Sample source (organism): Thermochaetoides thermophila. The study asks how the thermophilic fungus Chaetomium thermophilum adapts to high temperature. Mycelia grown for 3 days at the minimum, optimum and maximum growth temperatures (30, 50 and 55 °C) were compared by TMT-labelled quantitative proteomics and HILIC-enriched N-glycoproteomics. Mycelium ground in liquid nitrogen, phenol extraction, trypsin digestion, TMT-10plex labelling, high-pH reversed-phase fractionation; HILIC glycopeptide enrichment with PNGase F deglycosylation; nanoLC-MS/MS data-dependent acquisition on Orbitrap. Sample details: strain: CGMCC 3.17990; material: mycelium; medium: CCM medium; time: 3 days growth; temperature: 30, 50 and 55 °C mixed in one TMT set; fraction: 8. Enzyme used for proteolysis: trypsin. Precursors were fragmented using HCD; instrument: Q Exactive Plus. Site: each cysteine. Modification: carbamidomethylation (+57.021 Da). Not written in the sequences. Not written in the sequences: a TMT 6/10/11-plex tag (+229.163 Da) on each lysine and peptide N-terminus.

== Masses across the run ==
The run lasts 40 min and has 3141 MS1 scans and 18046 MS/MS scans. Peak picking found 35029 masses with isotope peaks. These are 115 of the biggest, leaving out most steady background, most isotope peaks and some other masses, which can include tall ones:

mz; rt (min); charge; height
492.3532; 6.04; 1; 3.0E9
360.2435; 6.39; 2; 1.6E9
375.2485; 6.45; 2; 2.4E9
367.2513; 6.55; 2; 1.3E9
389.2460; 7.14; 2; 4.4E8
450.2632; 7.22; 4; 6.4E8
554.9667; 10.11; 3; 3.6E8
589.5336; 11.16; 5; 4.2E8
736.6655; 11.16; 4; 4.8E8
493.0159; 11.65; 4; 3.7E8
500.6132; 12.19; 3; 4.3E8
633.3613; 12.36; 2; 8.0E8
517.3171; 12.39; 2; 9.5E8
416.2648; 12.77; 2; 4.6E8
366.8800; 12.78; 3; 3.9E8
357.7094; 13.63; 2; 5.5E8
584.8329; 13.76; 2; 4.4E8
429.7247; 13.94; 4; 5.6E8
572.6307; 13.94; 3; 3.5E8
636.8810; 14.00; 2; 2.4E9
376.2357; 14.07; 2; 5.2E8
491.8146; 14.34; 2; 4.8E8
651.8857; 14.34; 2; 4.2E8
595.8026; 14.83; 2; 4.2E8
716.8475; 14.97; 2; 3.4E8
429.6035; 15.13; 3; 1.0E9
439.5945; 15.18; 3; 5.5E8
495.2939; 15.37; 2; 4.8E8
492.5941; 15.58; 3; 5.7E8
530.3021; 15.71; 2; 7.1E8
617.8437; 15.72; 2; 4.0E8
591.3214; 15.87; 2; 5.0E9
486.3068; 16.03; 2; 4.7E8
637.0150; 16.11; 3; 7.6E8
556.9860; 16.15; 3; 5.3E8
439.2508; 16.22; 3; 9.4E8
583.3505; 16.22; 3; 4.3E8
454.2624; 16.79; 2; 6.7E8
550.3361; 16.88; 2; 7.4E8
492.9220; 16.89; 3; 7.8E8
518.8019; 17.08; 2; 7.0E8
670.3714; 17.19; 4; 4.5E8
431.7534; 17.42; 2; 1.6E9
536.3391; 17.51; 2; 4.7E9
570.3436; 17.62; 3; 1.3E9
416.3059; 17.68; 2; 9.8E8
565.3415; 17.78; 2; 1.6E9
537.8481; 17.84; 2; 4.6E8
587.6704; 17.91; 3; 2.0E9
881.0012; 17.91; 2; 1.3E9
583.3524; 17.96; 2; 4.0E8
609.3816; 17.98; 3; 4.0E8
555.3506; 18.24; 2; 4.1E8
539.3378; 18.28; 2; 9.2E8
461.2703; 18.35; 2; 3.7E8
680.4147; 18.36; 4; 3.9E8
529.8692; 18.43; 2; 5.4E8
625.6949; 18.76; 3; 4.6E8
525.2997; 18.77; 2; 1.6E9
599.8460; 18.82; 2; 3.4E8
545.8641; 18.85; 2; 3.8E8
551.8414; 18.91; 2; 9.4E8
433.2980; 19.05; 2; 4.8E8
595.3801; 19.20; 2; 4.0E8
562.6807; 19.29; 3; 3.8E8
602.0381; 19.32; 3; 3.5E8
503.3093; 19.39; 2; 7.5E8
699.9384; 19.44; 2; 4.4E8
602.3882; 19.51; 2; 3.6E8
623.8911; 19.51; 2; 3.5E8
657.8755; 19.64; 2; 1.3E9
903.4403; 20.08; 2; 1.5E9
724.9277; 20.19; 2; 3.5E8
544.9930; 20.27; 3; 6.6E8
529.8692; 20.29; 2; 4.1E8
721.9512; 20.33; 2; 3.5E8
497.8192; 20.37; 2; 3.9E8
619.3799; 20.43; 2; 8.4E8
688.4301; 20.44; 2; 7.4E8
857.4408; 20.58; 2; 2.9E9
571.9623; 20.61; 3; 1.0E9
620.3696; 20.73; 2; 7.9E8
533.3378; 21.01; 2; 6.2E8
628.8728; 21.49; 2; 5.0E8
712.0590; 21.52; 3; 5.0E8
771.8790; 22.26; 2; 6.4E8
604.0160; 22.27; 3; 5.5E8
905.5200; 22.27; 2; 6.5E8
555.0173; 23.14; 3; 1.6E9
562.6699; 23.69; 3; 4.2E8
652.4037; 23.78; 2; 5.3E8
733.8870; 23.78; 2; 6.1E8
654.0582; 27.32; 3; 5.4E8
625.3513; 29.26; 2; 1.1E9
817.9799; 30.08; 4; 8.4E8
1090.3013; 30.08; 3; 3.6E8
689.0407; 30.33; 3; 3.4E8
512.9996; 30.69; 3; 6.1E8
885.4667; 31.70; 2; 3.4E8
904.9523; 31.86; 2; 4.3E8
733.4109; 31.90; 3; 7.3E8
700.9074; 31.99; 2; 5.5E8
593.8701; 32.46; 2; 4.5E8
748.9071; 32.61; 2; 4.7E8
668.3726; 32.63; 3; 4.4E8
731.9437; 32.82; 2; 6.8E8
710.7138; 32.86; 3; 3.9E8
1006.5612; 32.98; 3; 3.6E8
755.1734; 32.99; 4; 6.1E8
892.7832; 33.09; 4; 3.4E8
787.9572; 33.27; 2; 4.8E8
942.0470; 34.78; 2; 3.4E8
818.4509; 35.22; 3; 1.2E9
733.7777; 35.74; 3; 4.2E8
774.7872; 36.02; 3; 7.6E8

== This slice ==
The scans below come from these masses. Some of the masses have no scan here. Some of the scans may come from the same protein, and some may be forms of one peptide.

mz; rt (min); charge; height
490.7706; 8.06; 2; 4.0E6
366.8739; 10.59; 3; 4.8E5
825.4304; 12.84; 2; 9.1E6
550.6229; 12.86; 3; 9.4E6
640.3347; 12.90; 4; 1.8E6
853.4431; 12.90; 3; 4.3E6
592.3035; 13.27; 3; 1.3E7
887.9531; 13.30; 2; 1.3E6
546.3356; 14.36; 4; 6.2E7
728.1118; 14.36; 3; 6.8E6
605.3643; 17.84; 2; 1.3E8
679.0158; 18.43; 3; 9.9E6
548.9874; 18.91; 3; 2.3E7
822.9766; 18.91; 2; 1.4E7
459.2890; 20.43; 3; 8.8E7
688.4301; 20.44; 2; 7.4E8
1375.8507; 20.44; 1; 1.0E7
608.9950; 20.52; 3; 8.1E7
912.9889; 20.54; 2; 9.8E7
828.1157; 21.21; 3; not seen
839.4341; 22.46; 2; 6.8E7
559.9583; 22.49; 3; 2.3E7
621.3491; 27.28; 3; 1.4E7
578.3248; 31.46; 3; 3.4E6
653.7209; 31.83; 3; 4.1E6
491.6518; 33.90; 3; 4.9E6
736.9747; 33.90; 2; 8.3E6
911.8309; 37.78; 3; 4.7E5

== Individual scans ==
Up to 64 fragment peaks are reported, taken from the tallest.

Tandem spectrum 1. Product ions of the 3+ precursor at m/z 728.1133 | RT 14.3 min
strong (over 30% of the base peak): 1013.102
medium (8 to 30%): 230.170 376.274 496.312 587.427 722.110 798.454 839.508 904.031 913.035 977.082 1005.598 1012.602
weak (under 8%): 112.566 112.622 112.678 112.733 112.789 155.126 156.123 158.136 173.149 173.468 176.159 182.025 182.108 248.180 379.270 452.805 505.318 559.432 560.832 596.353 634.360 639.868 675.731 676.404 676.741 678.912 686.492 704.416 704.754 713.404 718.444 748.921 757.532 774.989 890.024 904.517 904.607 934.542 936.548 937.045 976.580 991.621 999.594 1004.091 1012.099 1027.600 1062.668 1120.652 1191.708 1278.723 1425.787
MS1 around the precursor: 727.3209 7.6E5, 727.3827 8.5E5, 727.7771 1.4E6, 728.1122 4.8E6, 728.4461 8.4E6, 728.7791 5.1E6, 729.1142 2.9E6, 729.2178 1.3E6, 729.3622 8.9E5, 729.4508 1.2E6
Plausible peptides:
1. KVAFSAEKEEK	99%
Protein: Putative VAMP-associated protein (CTHT_0063680, G0SEG6, Chaetomium thermophilum)
Assignments: 230.17 cleaved tag, 376.27 y1, 379.27 b3(2+), 452.81 b4(2+), 505.32 y2, 559.43 a1, 560.83 y5(2+), 587.43 b1, 596.35 b7(2+), 634.36 y3, 639.87 y7(2+), 686.49 b2, 713.40 y8(2+), 722.11 precursor-H2O(3+), 748.92 y9(2+), 757.53 b3, 774.99 b8(2+), 798.45 y10(2+), 839.51 b9(2+), 904.03 b10(2+), 904.61 b4, 991.62 b5, 1062.67 b6, 1120.65 y5, 1191.71 b7, 1278.72 y7, 1425.79 y8

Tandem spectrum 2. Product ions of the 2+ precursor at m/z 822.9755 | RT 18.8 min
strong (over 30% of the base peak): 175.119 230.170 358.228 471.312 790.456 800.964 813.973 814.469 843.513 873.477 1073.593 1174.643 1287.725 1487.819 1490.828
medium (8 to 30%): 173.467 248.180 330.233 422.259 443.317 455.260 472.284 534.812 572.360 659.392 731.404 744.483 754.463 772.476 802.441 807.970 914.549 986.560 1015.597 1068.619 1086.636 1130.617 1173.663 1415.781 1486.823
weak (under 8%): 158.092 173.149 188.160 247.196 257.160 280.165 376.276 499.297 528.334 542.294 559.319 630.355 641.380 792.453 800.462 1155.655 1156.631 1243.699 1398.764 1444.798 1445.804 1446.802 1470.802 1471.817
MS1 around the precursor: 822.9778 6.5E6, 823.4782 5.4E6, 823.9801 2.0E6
Plausible peptides:
1. QITSLAATASPTVR	99%
Protein: Putative mitochondrial outer membrane beta-barrel protein (CTHT_0046540, G0S9N6, Chaetomium thermophilum)
Assignments: 158.09 y1-NH3, 175.12 y1, 230.17 cleaved tag, 257.16 y2-NH3, 330.23 a1, 358.23 b1, 443.32 a2, 455.26 y4-NH3, 471.31 b2, 472.28 y4, 542.29 y5-NH3, 559.32 y5, 572.36 b3, 630.36 y6, 641.38 b4-H2O, 659.39 b4, 731.40 y7, 744.48 a5, 754.46 b5-H2O, 772.48 b5, 802.44 y8, 813.97 precursor-H2O(2+), 814.47 precursor-NH3(2+), 843.51 b6, 873.48 y9, 914.55 b7, 986.56 y10, 1015.60 b8, 1068.62 b9-H2O, 1073.59 y11, 1086.64 b9, 1155.66 b10-H2O, 1156.63 b10-NH3, 1173.66 b10, 1174.64 y12, 1287.73 y13

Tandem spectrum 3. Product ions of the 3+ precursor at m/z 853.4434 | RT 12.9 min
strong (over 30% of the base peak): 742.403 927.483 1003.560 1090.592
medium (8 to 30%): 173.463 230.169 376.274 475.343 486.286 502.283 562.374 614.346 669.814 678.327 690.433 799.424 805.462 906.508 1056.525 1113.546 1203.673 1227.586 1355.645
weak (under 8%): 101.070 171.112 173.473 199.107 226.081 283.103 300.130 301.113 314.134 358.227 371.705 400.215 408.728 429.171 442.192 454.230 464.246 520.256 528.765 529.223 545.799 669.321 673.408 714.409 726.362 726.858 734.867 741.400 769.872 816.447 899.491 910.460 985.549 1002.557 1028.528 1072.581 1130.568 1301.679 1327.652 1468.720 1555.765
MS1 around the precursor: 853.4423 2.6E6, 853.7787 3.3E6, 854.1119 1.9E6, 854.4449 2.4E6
Plausible peptides:
1. QQQQGQEGNQLSPTDQSVK	99%
Protein: Uncharacterized protein (CTHT_0057500, G0SCJ9, Chaetomium thermophilum)
Assignments: 101.07 imm Q, 171.11 internal-PT-CO, 199.11 internal-PT, 230.17 cleaved tag, 283.10 internal-EGN-H2O, 300.13 internal-GNQ, 301.11 internal-EGN, 314.13 internal-PTD, 358.23 b1, 376.27 y1, 429.17 internal-QEGN, 442.19 internal-PTDQ, 475.34 y2, 486.29 b2, 502.28 y7(2+), 529.22 internal-PTDQS, 545.80 y8(2+), 562.37 y3, 614.35 b3, 673.41 y4-NH3, 690.43 y4, 714.41 a4, 742.40 b4, 799.42 b5, 805.46 y5, 899.49 a6, 906.51 y6, 910.46 b6-NH3, 927.48 b6, 985.55 y7-H2O, 1003.56 y7, 1028.53 a7, 1056.53 b7, 1072.58 y8-H2O, 1090.59 y8, 1113.55 b8, 1203.67 y9, 1227.59 b9, 1327.65 a10, 1355.65 b10, 1468.72 b11, 1555.77 b12

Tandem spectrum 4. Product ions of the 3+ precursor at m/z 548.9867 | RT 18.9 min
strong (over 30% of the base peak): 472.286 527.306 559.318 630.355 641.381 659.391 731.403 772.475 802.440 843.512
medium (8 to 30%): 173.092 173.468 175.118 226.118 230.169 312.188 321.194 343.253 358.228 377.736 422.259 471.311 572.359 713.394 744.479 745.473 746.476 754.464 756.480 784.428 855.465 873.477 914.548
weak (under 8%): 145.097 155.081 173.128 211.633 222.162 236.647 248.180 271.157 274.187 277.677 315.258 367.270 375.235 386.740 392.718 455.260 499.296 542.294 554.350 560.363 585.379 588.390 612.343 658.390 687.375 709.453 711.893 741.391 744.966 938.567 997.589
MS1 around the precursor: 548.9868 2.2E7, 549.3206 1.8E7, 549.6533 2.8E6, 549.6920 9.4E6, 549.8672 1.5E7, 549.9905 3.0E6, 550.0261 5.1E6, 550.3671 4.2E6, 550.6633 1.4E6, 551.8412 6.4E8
Same neutral mass as scan 2, in a different charge state and at about the same time. Recurring here: scan 2's b7, y1, y4, y5, y6, y7, y8 and y9.
Plausible peptides:
1. QITSLAATASPTVR	99%
Protein: Putative mitochondrial outer membrane beta-barrel protein (CTHT_0046540, G0S9N6, Chaetomium thermophilum)
Assignments: 145.10 internal-AT-CO, 155.08 internal-AT-H2O, 173.09 internal-AT, 175.12 y1, 230.17 cleaved tag, 236.65 y4(2+), 271.16 y5-H2O(2+), 274.19 y2, 358.23 b1, 375.24 y3, 392.72 y8-H2O(2+), 455.26 y4-NH3, 471.31 b2, 472.29 y4, 542.29 y5-NH3, 554.35 b3-H2O, 559.32 y5, 572.36 b3, 612.34 y6-H2O, 630.36 y6, 641.38 b4-H2O, 659.39 b4, 713.39 y7-H2O, 731.40 y7, 744.48 a5, 754.46 b5-H2O, 772.48 b5, 784.43 y8-H2O, 802.44 y8, 843.51 b6, 855.47 y9-H2O, 873.48 y9, 914.55 b7, 997.59 b8-H2O

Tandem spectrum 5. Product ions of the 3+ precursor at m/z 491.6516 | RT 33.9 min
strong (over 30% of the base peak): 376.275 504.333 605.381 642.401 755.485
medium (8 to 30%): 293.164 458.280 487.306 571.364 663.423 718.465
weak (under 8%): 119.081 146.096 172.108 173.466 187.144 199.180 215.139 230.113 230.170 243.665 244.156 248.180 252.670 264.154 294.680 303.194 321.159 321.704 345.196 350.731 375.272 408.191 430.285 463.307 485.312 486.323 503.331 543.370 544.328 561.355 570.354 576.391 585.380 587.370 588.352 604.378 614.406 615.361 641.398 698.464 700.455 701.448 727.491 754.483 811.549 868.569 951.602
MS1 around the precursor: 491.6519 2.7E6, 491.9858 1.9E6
Plausible peptides:
1. DILALITQK	99%
Protein: AB hydrolase-1 domain-containing protein (CTHT_0000460, G0RXU9, Chaetomium thermophilum)
Assignments: 187.14 internal-IT-CO, 215.14 internal-IT, 230.11 internal-TQ, 230.17 cleaved tag, 244.16 y2-NH3(2+), 252.67 y2(2+), 294.68 y3-NH3(2+), 303.19 y3(2+), 345.20 b1, 350.73 y4-H2O(2+), 376.28 y1, 430.29 a2, 458.28 b2, 486.32 y2-H2O, 487.31 y2-NH3, 504.33 y2, 543.37 a3, 571.36 b3, 587.37 y3-H2O, 588.35 y3-NH3, 605.38 y3, 614.41 a4, 642.40 b4, 700.46 y4-H2O, 718.47 y4, 727.49 a5, 755.49 b5, 868.57 b6, 951.60 b7-H2O

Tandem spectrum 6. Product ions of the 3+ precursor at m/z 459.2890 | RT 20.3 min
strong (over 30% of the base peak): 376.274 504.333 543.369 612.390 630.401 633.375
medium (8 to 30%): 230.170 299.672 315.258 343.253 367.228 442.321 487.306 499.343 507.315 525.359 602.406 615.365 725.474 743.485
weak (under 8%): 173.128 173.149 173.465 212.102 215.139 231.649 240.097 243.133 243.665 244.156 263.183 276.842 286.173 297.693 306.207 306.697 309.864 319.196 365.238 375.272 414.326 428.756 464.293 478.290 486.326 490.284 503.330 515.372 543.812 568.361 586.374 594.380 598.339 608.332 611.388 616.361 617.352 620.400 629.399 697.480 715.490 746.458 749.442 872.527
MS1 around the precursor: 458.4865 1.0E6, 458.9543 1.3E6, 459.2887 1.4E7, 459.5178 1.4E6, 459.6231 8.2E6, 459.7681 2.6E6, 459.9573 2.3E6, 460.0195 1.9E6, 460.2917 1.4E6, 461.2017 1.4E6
Plausible peptides:
1. IVTSIEQK	98%
Protein: Putative 14-3-3 protein (CTHT_0054410, G0SBQ5, Chaetomium thermophilum)
Assignments: 215.14 internal-IE-CO, 230.17 cleaved tag, 243.13 internal-IE, 244.16 y2-NH3(2+), 315.26 a1, 343.25 b1, 376.27 y1, 414.33 a2, 442.32 b2, 486.33 y2-H2O, 487.31 y2-NH3, 504.33 y2, 515.37 a3, 525.36 b3-H2O, 543.37 b3, 602.41 a4, 612.39 b4-H2O, 615.37 y3-H2O, 630.40 b4, 633.38 y3, 715.49 a5, 725.47 b5-H2O, 743.49 b5, 746.46 y4, 872.53 b6

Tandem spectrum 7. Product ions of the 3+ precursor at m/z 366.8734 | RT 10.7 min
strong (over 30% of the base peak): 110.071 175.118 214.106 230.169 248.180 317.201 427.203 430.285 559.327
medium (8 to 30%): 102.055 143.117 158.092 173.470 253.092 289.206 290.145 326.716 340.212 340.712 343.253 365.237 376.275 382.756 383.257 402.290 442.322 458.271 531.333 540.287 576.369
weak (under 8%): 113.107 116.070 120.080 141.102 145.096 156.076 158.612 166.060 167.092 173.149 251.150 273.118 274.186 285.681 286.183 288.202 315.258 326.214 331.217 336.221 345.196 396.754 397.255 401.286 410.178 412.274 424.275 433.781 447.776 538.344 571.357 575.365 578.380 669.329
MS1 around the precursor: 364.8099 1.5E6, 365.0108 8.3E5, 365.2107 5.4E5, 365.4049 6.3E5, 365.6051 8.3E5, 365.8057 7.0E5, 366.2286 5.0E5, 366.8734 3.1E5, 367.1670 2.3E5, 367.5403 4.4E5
Plausible peptides:
1. SLEIHDR	99%
Protein: glucan 1,3-beta-glucosidase (CTHT_0041420, G0SA91, Chaetomium thermophilum)
Assignments: 102.06 imm E, 110.07 imm H, 158.09 y1-NH3, 175.12 y1, 214.11 y3(2+), 230.17 cleaved tag, 251.15 internal-IH, 253.09 internal-HD, 273.12 y2-NH3, 289.21 a1, 290.15 y2, 317.20 b1, 402.29 a2, 410.18 y3-NH3, 412.27 b2-H2O, 427.20 y3, 430.29 b2, 531.33 a3, 540.29 y4, 559.33 b3, 669.33 y5

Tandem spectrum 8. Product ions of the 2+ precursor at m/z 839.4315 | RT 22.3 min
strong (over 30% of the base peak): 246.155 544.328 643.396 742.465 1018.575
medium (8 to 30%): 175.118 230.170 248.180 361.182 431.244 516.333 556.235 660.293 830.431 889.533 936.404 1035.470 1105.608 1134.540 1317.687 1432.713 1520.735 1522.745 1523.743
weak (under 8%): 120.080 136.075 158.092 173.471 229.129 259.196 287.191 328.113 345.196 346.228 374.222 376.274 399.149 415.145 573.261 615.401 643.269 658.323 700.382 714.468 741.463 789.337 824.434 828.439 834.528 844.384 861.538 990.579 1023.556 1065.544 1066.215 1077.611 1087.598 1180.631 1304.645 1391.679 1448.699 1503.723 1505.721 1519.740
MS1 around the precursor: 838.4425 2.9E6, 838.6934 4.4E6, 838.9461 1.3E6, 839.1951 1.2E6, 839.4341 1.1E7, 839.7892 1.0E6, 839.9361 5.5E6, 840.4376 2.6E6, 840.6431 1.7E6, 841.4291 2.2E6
Plausible peptides:
1. GSGIVVFESPDDAR	99%
Protein: RRM domain-containing protein (CTHT_0048550, G0SB16, Chaetomium thermophilum)
Assignments: 120.08 imm F, 158.09 y1-NH3, 175.12 y1, 229.13 y2-NH3, 230.17 cleaved tag, 246.16 y2, 259.20 a1, 287.19 b1, 328.11 internal-PDD, 346.23 a2, 361.18 y3, 374.22 b2, 399.15 internal-PDDA, 415.15 internal-SPDD, 431.24 b3, 516.33 a4, 544.33 b4, 556.24 y5-NH3, 573.26 y5, 615.40 a5, 643.27 y6-NH3, 643.40 b5, 660.29 y6, 714.47 a6, 742.47 b6, 789.34 y7, 830.43 precursor-H2O(2+), 861.54 a7, 889.53 b7, 936.40 y8, 990.58 a8, 1018.58 b8, 1035.47 y9, 1077.61 a9, 1087.60 b9-H2O, 1105.61 b9, 1134.54 y10, 1304.65 y12, 1317.69 b11, 1391.68 y13, 1432.71 b12

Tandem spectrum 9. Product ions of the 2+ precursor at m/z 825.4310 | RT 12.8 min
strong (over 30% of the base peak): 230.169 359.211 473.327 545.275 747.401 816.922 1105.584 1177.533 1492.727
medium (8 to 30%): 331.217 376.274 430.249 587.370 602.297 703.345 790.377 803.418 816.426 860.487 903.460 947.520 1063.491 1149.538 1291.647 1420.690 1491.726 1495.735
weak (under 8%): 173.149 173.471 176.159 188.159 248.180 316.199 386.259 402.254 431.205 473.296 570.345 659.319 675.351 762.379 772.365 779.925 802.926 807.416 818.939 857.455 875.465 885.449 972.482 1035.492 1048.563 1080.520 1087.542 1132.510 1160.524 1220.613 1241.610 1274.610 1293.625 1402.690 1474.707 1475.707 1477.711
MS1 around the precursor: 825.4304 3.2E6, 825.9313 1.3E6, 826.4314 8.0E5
Plausible peptides:
1. EADGTSICNPK	99%
Protein: Uncharacterized protein (CTHT_0057500, G0SCJ9, Chaetomium thermophilum)
Assignments: 230.17 cleaved tag, 331.22 a1, 359.21 b1, 376.27 y1, 402.25 a2, 430.25 b2, 473.33 y2, 545.28 b3, 570.35 y3-NH3, 587.37 y3, 602.30 b4, 675.35 a5, 703.35 b5, 747.40 y4, 762.38 a6, 772.37 b6-H2O, 790.38 b6, 816.43 precursor-H2O(2+), 816.92 precursor-NH3(2+), 860.49 y5, 875.47 a7, 885.45 b7-H2O, 903.46 b7, 947.52 y6, 1035.49 a8, 1048.56 y7, 1063.49 b8, 1105.58 y8, 1149.54 a9, 1177.53 b9, 1220.61 y9, 1291.65 y10

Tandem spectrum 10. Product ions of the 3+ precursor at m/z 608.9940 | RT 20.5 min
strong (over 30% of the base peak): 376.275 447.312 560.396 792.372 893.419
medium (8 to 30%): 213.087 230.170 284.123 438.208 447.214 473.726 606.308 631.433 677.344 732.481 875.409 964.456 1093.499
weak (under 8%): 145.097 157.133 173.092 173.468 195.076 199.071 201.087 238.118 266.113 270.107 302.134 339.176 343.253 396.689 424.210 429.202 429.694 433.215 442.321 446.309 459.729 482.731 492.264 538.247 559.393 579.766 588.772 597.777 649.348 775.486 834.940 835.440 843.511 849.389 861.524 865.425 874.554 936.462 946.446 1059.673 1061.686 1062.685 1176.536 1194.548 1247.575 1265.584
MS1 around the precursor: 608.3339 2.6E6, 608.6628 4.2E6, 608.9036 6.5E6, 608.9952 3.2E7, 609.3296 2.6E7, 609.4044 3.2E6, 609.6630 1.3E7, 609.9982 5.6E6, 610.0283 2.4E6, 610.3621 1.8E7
Plausible peptides:
1. FDNADTAETAIAK	99%
Protein: RRM domain-containing protein (CTHT_0048550, G0SB16, Chaetomium thermophilum)
Assignments: 145.10 internal-TA-CO, 173.09 internal-TA, 201.09 internal-AE, 230.17 cleaved tag, 284.12 internal-TAE-H2O, 302.13 internal-TAE, 376.28 y1, 447.31 y2, 492.26 b2, 560.40 y3, 606.31 b3, 631.43 y4, 649.35 a4, 677.34 b4, 732.48 y5, 792.37 b5, 843.51 y6-H2O, 861.52 y6, 865.43 a6, 875.41 b6-H2O, 893.42 b6, 936.46 a7, 946.45 b7-H2O, 964.46 b7, 1093.50 b8, 1176.54 b9-H2O, 1194.55 b9, 1247.58 b10-H2O, 1265.58 b10

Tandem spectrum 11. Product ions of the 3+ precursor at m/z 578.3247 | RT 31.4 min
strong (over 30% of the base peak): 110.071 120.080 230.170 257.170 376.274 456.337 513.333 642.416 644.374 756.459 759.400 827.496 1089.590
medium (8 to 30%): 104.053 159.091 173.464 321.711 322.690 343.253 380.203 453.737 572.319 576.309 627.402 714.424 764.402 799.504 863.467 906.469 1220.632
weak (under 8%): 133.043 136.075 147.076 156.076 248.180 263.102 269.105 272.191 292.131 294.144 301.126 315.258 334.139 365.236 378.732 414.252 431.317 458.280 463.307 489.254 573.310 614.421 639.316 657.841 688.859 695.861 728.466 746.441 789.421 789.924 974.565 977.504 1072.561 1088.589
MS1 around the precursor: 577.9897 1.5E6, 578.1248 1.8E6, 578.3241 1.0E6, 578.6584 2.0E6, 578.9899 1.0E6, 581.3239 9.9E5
Plausible peptides:
1. EILELCPWSK	40%
Protein: Glutamine synthetase (CTHT_0063010, G0SEA0, Chaetomium thermophilum), if the peptide is right
Assignments: 133.04 imm C(cam), 159.09 imm W, 230.17 cleaved tag, 376.27 y1, 453.74 y5(2+), 463.31 y2, 572.32 precursor-H2O(3+), 714.42 b4, 746.44 y4, 906.47 y5

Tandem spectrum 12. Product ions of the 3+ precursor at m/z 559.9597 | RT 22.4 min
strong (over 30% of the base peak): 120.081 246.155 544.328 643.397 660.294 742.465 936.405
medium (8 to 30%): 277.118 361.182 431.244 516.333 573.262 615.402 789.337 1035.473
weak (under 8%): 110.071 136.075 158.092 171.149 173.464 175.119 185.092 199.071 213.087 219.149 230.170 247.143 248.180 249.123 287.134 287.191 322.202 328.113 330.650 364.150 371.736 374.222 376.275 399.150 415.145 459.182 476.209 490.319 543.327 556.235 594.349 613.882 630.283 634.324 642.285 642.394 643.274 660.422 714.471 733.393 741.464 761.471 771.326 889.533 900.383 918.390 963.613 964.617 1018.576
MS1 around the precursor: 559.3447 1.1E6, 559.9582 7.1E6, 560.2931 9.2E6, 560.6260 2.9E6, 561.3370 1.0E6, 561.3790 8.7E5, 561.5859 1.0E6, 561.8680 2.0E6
The same neutral mass as scan 8, in a different charge state and at about the same time. The peaks in common include that scan's y1, y2, y3, y5, y6, y7, y8 and y9.
Plausible peptides:
1. GSGIVVFESPDDAR	99%
Protein: RRM domain-containing protein (CTHT_0048550, G0SB16, Chaetomium thermophilum)
Assignments: 120.08 imm F, 158.09 y1-NH3, 175.12 y1, 185.09 internal-SP, 213.09 internal-PD, 219.15 internal-VF-CO, 230.17 cleaved tag, 246.16 y2, 247.14 internal-VF, 249.12 internal-FE-CO, 277.12 internal-FE, 287.13 y5(2+), 287.19 b1, 328.11 internal-PDD, 330.65 y6(2+), 361.18 y3, 364.15 internal-FES, 374.22 b2, 399.15 internal-PDDA, 415.15 internal-SPDD, 431.24 b3, 459.18 y4-NH3, 476.21 y4, 516.33 a4, 544.33 b4, 556.24 y5-NH3, 573.26 y5, 615.40 a5, 642.29 y6-H2O, 643.27 y6-NH3, 643.40 b5, 660.29 y6, 714.47 a6, 742.47 b6, 771.33 y7-H2O, 789.34 y7, 889.53 b7, 918.39 y8-H2O, 936.41 y8, 1018.58 b8, 1035.47 y9

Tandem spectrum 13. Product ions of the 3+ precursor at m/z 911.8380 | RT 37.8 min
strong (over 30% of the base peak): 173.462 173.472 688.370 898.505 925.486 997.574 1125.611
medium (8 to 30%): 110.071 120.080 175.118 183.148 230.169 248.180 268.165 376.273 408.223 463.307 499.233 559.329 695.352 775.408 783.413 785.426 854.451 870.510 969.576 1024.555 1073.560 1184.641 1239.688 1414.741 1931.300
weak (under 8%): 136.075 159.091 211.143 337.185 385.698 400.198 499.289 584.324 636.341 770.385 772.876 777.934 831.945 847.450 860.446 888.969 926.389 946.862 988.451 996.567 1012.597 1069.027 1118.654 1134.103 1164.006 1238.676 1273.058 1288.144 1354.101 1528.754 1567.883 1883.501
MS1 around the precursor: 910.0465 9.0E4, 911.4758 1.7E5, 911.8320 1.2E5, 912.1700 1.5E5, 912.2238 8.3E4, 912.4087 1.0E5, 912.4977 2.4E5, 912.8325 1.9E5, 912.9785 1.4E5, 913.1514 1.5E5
Plausible peptides:
1. SLEEPLVPIGCALTVAAFINAYR	90%
Protein: HIG1 domain-containing protein (CTHT_0048130, G0SAX4, Chaetomium thermophilum)
Assignments: 120.08 imm F, 136.08 imm Y, 175.12 y1, 183.15 internal-PL-CO, 211.14 internal-PL, 230.17 cleaved tag, 268.17 internal-PIG, 499.23 internal-PIGCA, 559.33 b3, 636.34 y5, 688.37 b4, 783.41 y6, 785.43 b5, 854.45 y7, 860.45 y16-NH3(2+), 870.51 a6, 898.51 b6, 925.49 y8, 969.58 a7, 997.57 b7, 1024.56 y9, 1125.61 y10, 1238.68 y11

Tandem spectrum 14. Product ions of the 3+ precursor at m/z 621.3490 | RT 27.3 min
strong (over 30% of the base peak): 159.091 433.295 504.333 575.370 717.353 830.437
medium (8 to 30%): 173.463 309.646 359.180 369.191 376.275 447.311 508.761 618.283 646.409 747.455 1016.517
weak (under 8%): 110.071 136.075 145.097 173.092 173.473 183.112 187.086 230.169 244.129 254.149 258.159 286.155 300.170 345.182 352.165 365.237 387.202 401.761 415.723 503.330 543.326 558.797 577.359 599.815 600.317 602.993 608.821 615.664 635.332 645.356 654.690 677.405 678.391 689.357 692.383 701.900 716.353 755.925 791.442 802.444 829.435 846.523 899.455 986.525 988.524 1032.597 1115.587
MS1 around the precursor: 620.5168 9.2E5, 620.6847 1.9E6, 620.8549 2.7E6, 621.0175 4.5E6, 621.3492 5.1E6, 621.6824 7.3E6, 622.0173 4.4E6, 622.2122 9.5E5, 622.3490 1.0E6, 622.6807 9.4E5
Plausible peptides:
1. CNNVLWVTAAAGK	99%
Protein: Sm protein F (CTHT_0005760, G0RY82, Chaetomium thermophilum)
Assignments: 145.10 internal-TA-CO, 159.09 imm W, 173.09 internal-TA, 230.17 cleaved tag, 244.13 internal-TAA, 258.16 internal-WV-CO, 286.16 internal-WV, 300.17 internal-LW, 369.19 internal-WVT-H2O, 376.28 y1, 387.20 internal-WVT, 433.30 y2, 504.33 y3, 575.37 y4, 618.28 b3, 646.41 y5, 689.36 a4, 717.35 b4, 747.46 y6, 802.44 a5, 830.44 b5, 846.52 y7, 988.52 a6, 1016.52 b6, 1032.60 y8, 1115.59 b7

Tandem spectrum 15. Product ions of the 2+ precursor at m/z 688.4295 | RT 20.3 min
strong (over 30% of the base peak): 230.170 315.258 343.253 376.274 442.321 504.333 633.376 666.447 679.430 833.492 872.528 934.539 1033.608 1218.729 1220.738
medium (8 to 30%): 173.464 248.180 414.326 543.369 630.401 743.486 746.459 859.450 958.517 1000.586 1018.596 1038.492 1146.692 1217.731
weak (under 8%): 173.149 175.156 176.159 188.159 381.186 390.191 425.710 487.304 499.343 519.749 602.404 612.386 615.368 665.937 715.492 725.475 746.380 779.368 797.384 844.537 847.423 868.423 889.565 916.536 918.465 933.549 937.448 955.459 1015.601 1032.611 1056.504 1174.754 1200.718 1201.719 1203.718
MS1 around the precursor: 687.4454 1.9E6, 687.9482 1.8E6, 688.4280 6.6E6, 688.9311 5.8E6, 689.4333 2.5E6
Same neutral mass as scan 6, at another charge and at about the same time. Recurring here: that scan's b3, b4, b5, b6, y1, y2, y3 and y4.
Plausible peptides:
1. IVTSIEQK	99%
Protein: Putative 14-3-3 protein (CTHT_0054410, G0SBQ5, Chaetomium thermophilum)
Assignments: 230.17 cleaved tag, 315.26 a1, 343.25 b1, 376.27 y1, 414.33 a2, 442.32 b2, 487.30 y2-NH3, 504.33 y2, 543.37 b3, 602.40 a4, 612.39 b4-H2O, 615.37 y3-H2O, 630.40 b4, 633.38 y3, 679.43 precursor-H2O(2+), 715.49 a5, 725.48 b5-H2O, 743.49 b5, 746.46 y4, 833.49 y5, 844.54 a6, 872.53 b6, 916.54 y6-H2O, 934.54 y6, 1000.59 b7, 1015.60 y7-H2O, 1033.61 y7

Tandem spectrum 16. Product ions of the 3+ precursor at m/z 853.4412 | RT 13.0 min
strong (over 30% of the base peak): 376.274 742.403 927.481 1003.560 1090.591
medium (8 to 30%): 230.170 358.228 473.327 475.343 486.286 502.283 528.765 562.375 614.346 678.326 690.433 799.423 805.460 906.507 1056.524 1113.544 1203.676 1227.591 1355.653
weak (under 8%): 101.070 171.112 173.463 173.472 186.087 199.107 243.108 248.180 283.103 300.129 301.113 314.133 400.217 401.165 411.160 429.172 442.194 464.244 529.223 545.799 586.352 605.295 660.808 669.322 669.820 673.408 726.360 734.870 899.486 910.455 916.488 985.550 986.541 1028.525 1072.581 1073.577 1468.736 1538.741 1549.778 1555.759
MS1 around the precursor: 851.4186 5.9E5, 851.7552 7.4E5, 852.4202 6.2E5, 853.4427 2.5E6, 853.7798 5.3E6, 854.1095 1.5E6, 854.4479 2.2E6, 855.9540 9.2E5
The same precursor as scan 3 and at about the same time. The peaks in common include scan 3's y4, y5, y6, y7, y7(2+), y8, y8(2+) and y9.
Plausible peptides:
1. QQQQGQEGNQLSPTDQSVK	99%
Protein: Uncharacterized protein (CTHT_0057500, G0SCJ9, Chaetomium thermophilum)
Assignments: 101.07 imm Q, 171.11 internal-PT-CO, 186.09 internal-QG, 199.11 internal-PT, 230.17 cleaved tag, 243.11 internal-NQ, 283.10 internal-EGN-H2O, 300.13 internal-GNQ, 301.11 internal-EGN, 314.13 internal-PTD, 358.23 b1, 376.27 y1, 401.17 internal-SPTD, 429.17 internal-QEGN, 442.19 internal-PTDQ, 475.34 y2, 486.29 b2, 502.28 y7(2+), 529.22 internal-PTDQS, 545.80 y8(2+), 562.38 y3, 586.35 a3, 614.35 b3, 673.41 y4-NH3, 690.43 y4, 742.40 b4, 799.42 b5, 805.46 y5, 899.49 a6, 906.51 y6, 910.46 b6-NH3, 927.48 b6, 985.55 y7-H2O, 986.54 y7-NH3, 1003.56 y7, 1028.53 a7, 1056.52 b7, 1072.58 y8-H2O, 1073.58 y8-H2O iso1, 1090.59 y8, 1113.54 b8, 1203.68 y9, 1227.59 b9, 1355.65 b10, 1468.74 b11, 1538.74 b12-NH3, 1555.76 b12

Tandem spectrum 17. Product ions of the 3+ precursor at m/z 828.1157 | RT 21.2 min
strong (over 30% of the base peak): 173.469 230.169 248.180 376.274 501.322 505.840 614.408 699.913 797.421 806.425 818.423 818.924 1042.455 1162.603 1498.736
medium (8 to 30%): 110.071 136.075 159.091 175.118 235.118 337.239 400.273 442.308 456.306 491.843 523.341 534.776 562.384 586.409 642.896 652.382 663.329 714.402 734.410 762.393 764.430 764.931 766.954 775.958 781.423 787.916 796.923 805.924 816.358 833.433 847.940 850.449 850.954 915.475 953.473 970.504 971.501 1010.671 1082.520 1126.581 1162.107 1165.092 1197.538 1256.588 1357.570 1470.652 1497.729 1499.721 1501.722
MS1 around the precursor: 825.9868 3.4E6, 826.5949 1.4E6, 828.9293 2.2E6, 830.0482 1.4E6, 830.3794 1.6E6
Plausible peptides: unidentified

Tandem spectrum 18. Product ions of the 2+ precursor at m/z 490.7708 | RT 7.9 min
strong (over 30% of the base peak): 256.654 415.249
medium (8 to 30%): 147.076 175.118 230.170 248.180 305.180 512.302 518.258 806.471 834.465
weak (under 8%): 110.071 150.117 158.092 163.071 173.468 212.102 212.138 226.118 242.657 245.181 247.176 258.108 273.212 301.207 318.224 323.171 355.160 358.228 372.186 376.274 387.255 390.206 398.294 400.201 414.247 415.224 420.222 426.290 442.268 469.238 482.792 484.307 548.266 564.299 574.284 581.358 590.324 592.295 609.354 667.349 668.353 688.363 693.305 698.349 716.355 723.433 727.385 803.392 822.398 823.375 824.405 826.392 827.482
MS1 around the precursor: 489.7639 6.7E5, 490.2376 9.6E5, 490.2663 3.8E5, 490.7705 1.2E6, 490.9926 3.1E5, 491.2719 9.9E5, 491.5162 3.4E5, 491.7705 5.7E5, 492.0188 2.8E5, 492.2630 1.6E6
Plausible peptides:
1. AGGPPPQQ	99%
Protein: Uncharacterized protein (CTHT_0057500, G0SCJ9, Chaetomium thermophilum)
Assignments: 147.08 y1, 212.10 internal-GGP, 226.12 internal-PQ, 230.17 cleaved tag, 258.11 y2-NH3, 273.21 a1, 301.21 b1, 323.17 internal-PPQ, 355.16 y3-NH3, 358.23 b2, 372.19 y3, 387.26 a3, 415.25 b3, 420.22 internal-PPPQ, 469.24 y4, 484.31 a4, 512.30 b4, 581.36 a5, 609.35 b5, 806.47 a7, 834.47 b7

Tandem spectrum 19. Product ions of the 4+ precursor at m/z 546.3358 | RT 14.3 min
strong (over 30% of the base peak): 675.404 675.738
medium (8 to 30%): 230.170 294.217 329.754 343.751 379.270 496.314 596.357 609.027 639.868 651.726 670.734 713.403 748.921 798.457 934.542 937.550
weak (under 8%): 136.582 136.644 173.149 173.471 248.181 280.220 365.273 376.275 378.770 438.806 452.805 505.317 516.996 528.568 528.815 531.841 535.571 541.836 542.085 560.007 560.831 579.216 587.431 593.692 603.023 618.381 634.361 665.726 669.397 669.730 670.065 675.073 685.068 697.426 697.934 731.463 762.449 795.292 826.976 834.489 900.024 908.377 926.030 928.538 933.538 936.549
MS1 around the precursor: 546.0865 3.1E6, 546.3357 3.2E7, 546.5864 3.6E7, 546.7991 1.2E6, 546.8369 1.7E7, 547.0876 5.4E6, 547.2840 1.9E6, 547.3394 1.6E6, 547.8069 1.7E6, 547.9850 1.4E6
The same neutral mass as scan 1, at another charge and at about the same time. The peaks in common include that scan's y1, y2, y3, y5(2+), y7(2+), y8(2+), y9(2+) and y10(2+).
Plausible peptides:
1. KVAFSAEKEEK	99%
Protein: Putative VAMP-associated protein (CTHT_0063680, G0SEG6, Chaetomium thermophilum)
Assignments: 230.17 cleaved tag, 294.22 b1(2+), 343.75 b2(2+), 376.28 y1, 379.27 b3(2+), 452.81 b4(2+), 505.32 y2, 517.00 b8(3+), 531.84 b6(2+), 541.84 precursor-H2O(4+), 542.09 precursor-NH3(4+), 560.01 b9(3+), 560.83 y5(2+), 587.43 b1, 596.36 b7(2+), 603.02 b10(3+), 634.36 y3, 639.87 y7(2+), 713.40 y8(2+), 748.92 y9(2+), 798.46 y10(2+)

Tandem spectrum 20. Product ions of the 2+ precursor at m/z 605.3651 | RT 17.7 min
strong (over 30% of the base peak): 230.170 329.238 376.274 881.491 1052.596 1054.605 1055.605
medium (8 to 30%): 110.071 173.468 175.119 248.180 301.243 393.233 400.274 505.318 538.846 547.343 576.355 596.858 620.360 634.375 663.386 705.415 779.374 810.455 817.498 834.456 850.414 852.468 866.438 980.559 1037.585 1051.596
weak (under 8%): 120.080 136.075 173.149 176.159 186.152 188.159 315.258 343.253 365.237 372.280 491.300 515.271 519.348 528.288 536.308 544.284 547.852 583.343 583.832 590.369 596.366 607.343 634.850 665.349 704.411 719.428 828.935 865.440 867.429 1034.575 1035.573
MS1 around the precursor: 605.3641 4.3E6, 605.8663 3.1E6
Plausible peptides:
1. VAFSAEK	99%
Protein: Putative VAMP-associated protein (CTHT_0063680, G0SEG6, Chaetomium thermophilum)
Assignments: 120.08 imm F, 230.17 cleaved tag, 301.24 a1, 329.24 b1, 372.28 a2, 376.27 y1, 400.27 b2, 505.32 y2, 519.35 a3, 547.34 b3, 576.36 y3, 634.38 b4, 663.39 y4, 705.42 b5, 810.46 y5, 834.46 b6, 881.49 y6

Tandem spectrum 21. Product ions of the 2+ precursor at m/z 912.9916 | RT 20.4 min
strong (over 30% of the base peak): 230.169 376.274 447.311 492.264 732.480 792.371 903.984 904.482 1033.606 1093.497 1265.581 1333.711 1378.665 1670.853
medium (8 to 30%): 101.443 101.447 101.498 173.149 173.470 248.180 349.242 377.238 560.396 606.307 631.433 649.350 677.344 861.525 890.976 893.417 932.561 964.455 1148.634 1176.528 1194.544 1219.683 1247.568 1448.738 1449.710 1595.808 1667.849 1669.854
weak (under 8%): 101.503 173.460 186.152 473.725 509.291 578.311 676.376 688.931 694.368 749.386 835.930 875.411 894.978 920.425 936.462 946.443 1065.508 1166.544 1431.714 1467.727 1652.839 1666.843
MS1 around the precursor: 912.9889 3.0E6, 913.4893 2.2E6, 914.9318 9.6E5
The same neutral mass as scan 10, in a different charge state and at about the same time. Recurring here: that scan's b9, b10, y1, y2, y3, y4, y5 and y6.
Plausible peptides:
1. FDNADTAETAIAK	99%
Protein: RRM domain-containing protein (CTHT_0048550, G0SB16, Chaetomium thermophilum)
Assignments: 230.17 cleaved tag, 349.24 a1, 376.27 y1, 377.24 b1, 447.31 y2, 492.26 b2, 560.40 y3, 578.31 a3, 606.31 b3, 631.43 y4, 649.35 a4, 677.34 b4, 732.48 y5, 792.37 b5, 861.53 y6, 875.41 b6-H2O, 893.42 b6, 903.98 precursor-H2O(2+), 904.48 precursor-NH3(2+), 932.56 y7, 936.46 a7, 946.44 b7-H2O, 964.46 b7, 1033.61 y8, 1065.51 a8, 1093.50 b8, 1148.63 y9, 1166.54 a9, 1176.53 b9-H2O, 1194.54 b9, 1247.57 b10-H2O, 1265.58 b10, 1333.71 y11, 1378.67 b11, 1448.74 y12, 1449.71 b12

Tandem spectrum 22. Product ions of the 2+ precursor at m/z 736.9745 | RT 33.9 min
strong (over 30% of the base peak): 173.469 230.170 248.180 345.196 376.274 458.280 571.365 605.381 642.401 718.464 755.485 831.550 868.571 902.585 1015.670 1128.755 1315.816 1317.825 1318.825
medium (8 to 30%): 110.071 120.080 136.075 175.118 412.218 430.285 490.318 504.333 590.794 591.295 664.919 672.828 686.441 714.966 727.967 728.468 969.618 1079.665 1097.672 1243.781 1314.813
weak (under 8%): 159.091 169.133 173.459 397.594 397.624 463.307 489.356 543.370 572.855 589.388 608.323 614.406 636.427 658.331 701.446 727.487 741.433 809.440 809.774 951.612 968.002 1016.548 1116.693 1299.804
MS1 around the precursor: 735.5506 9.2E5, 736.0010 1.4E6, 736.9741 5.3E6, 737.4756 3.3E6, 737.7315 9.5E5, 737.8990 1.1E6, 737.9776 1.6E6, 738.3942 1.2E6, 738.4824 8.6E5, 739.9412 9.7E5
Same neutral mass as scan 5, at another charge and at about the same time. The peaks in common include scan 5's b3, b4, b5, b6, y1, y2, y3 and y4.
Plausible peptides:
1. DILALITQK	99%
Protein: AB hydrolase-1 domain-containing protein (CTHT_0000460, G0RXU9, Chaetomium thermophilum)
Assignments: 230.17 cleaved tag, 345.20 b1, 376.27 y1, 430.29 a2, 458.28 b2, 504.33 y2, 543.37 a3, 571.37 b3, 605.38 y3, 614.41 a4, 642.40 b4, 718.46 y4, 727.49 a5, 727.97 precursor-H2O(2+), 728.47 precursor-NH3(2+), 755.49 b5, 831.55 y5, 868.57 b6, 902.59 y6, 951.61 b7-H2O, 969.62 b7, 1015.67 y7, 1079.67 b8-H2O, 1097.67 b8, 1128.76 y8

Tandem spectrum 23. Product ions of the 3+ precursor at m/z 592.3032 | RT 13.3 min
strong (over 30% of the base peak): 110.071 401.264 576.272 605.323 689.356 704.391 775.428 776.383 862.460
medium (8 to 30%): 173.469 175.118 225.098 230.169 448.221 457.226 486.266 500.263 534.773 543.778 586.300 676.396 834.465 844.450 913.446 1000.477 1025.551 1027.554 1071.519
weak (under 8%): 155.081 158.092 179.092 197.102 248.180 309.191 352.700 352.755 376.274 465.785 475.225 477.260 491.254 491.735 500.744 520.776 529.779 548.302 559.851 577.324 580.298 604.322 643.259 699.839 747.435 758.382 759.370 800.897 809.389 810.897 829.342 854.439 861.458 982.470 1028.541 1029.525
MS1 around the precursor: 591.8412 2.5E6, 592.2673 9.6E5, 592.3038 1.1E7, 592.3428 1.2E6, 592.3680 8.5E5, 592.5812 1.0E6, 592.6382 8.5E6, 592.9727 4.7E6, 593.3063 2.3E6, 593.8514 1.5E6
Plausible peptides:
1. FGGGGVASHSITNADR	99%
Protein: Splicing factor 3a subunit 2-like protein (CTHT_0034960, G0S6H7, Chaetomium thermophilum)
Assignments: 110.07 imm H, 158.09 y1-NH3, 175.12 y1, 197.10 internal-SH-CO, 225.10 internal-SH, 230.17 cleaved tag, 448.22 y8-H2O(2+), 457.23 y8(2+), 475.23 y4, 491.25 b9-H2O(2+), 491.74 y9-H2O(2+), 500.26 b9(2+), 500.74 y9(2+), 534.77 b10-H2O(2+), 543.78 b10(2+), 548.30 b4, 576.27 y5, 577.32 a5, 586.30 precursor-H2O(3+), 605.32 b5, 676.40 a6, 689.36 y6, 699.84 y15(2+), 704.39 b6, 747.44 a7, 758.38 y7-H2O, 775.43 b7, 776.38 y7, 800.90 b15(2+), 834.47 a8, 844.45 b8-H2O, 862.46 b8, 913.45 y8, 982.47 y9-H2O, 1000.48 y9, 1071.52 y10

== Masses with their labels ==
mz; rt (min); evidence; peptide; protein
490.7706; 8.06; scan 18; AGGPPPQQ; Uncharacterized protein (G0SCJ9)
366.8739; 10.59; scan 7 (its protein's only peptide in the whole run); SLEIHDR; glucan 1,3-beta-glucosidase (G0SA91) (rests on one peptide)
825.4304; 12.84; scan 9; EADGTSICNPK; Uncharacterized protein (G0SCJ9)
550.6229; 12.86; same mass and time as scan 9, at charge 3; EADGTSICNPK; Uncharacterized protein (G0SCJ9)
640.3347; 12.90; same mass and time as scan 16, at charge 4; QQQQGQEGNQLSPTDQSVK; Uncharacterized protein (G0SCJ9)
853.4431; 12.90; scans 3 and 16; QQQQGQEGNQLSPTDQSVK; Uncharacterized protein (G0SCJ9)
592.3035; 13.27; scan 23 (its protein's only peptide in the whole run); FGGGGVASHSITNADR; Splicing factor 3a subunit 2-like protein (G0S6H7) (rests on one peptide)
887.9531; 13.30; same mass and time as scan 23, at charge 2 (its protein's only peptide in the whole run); FGGGGVASHSITNADR; Splicing factor 3a subunit 2-like protein (G0S6H7) (rests on one peptide)
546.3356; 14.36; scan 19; KVAFSAEKEEK; Putative VAMP-associated protein (G0SEG6)
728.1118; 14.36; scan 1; KVAFSAEKEEK; Putative VAMP-associated protein (G0SEG6)
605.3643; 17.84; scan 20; VAFSAEK; Putative VAMP-associated protein (G0SEG6)
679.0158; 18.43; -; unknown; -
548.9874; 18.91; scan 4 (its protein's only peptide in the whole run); QITSLAATASPTVR; Putative mitochondrial outer membrane beta-barrel protein (G0S9N6) (rests on one peptide)
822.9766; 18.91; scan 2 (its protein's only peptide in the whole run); QITSLAATASPTVR; Putative mitochondrial outer membrane beta-barrel protein (G0S9N6) (rests on one peptide)
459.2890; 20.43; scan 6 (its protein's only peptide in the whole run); IVTSIEQK; Putative 14-3-3 protein (G0SBQ5) (rests on one peptide)
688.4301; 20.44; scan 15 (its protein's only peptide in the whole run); IVTSIEQK; Putative 14-3-3 protein (G0SBQ5) (rests on one peptide)
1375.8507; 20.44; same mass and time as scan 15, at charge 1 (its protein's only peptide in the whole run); IVTSIEQK; Putative 14-3-3 protein (G0SBQ5) (rests on one peptide)
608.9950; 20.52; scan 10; FDNADTAETAIAK; RRM domain-containing protein (G0SB16)
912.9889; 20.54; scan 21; FDNADTAETAIAK; RRM domain-containing protein (G0SB16)
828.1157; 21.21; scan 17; unknown; -
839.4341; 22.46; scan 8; GSGIVVFESPDDAR; RRM domain-containing protein (G0SB16)
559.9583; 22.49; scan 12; GSGIVVFESPDDAR; RRM domain-containing protein (G0SB16)
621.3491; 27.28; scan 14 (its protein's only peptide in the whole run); CNNVLWVTAAAGK; Sm protein F (G0RY82) (rests on one peptide)
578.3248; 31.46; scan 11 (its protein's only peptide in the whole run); EILELCPWSK (only a guess); Glutamine synthetase (G0SEA0), if the peptide is right (rests on one peptide)
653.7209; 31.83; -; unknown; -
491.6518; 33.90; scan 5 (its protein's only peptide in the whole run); DILALITQK; AB hydrolase-1 domain-containing protein (G0RXU9) (rests on one peptide)
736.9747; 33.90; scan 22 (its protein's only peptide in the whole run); DILALITQK; AB hydrolase-1 domain-containing protein (G0RXU9) (rests on one peptide)
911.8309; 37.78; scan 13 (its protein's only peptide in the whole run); SLEEPLVPIGCALTVAAFINAYR; HIG1 domain-containing protein (G0SAX4) (rests on one peptide)

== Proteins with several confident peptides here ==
- Scans 1, 19 and 20: 2 peptides of Putative VAMP-associated protein (CTHT_0063680, G0SEG6, Chaetomium thermophilum). These scans cover residues 233-243 of its 285 residues.
- Scans 3, 9, 16 and 18: 3 peptides of Uncharacterized protein (CTHT_0057500, G0SCJ9, Chaetomium thermophilum). These scans cover residues 40-58, 152-162 and 342-349 of its 349 residues.
- Scans 8, 10, 12 and 21: 2 peptides of RRM domain-containing protein (CTHT_0048550, G0SB16, Chaetomium thermophilum). These scans cover residues 404-417 and 560-572 of its 614 residues.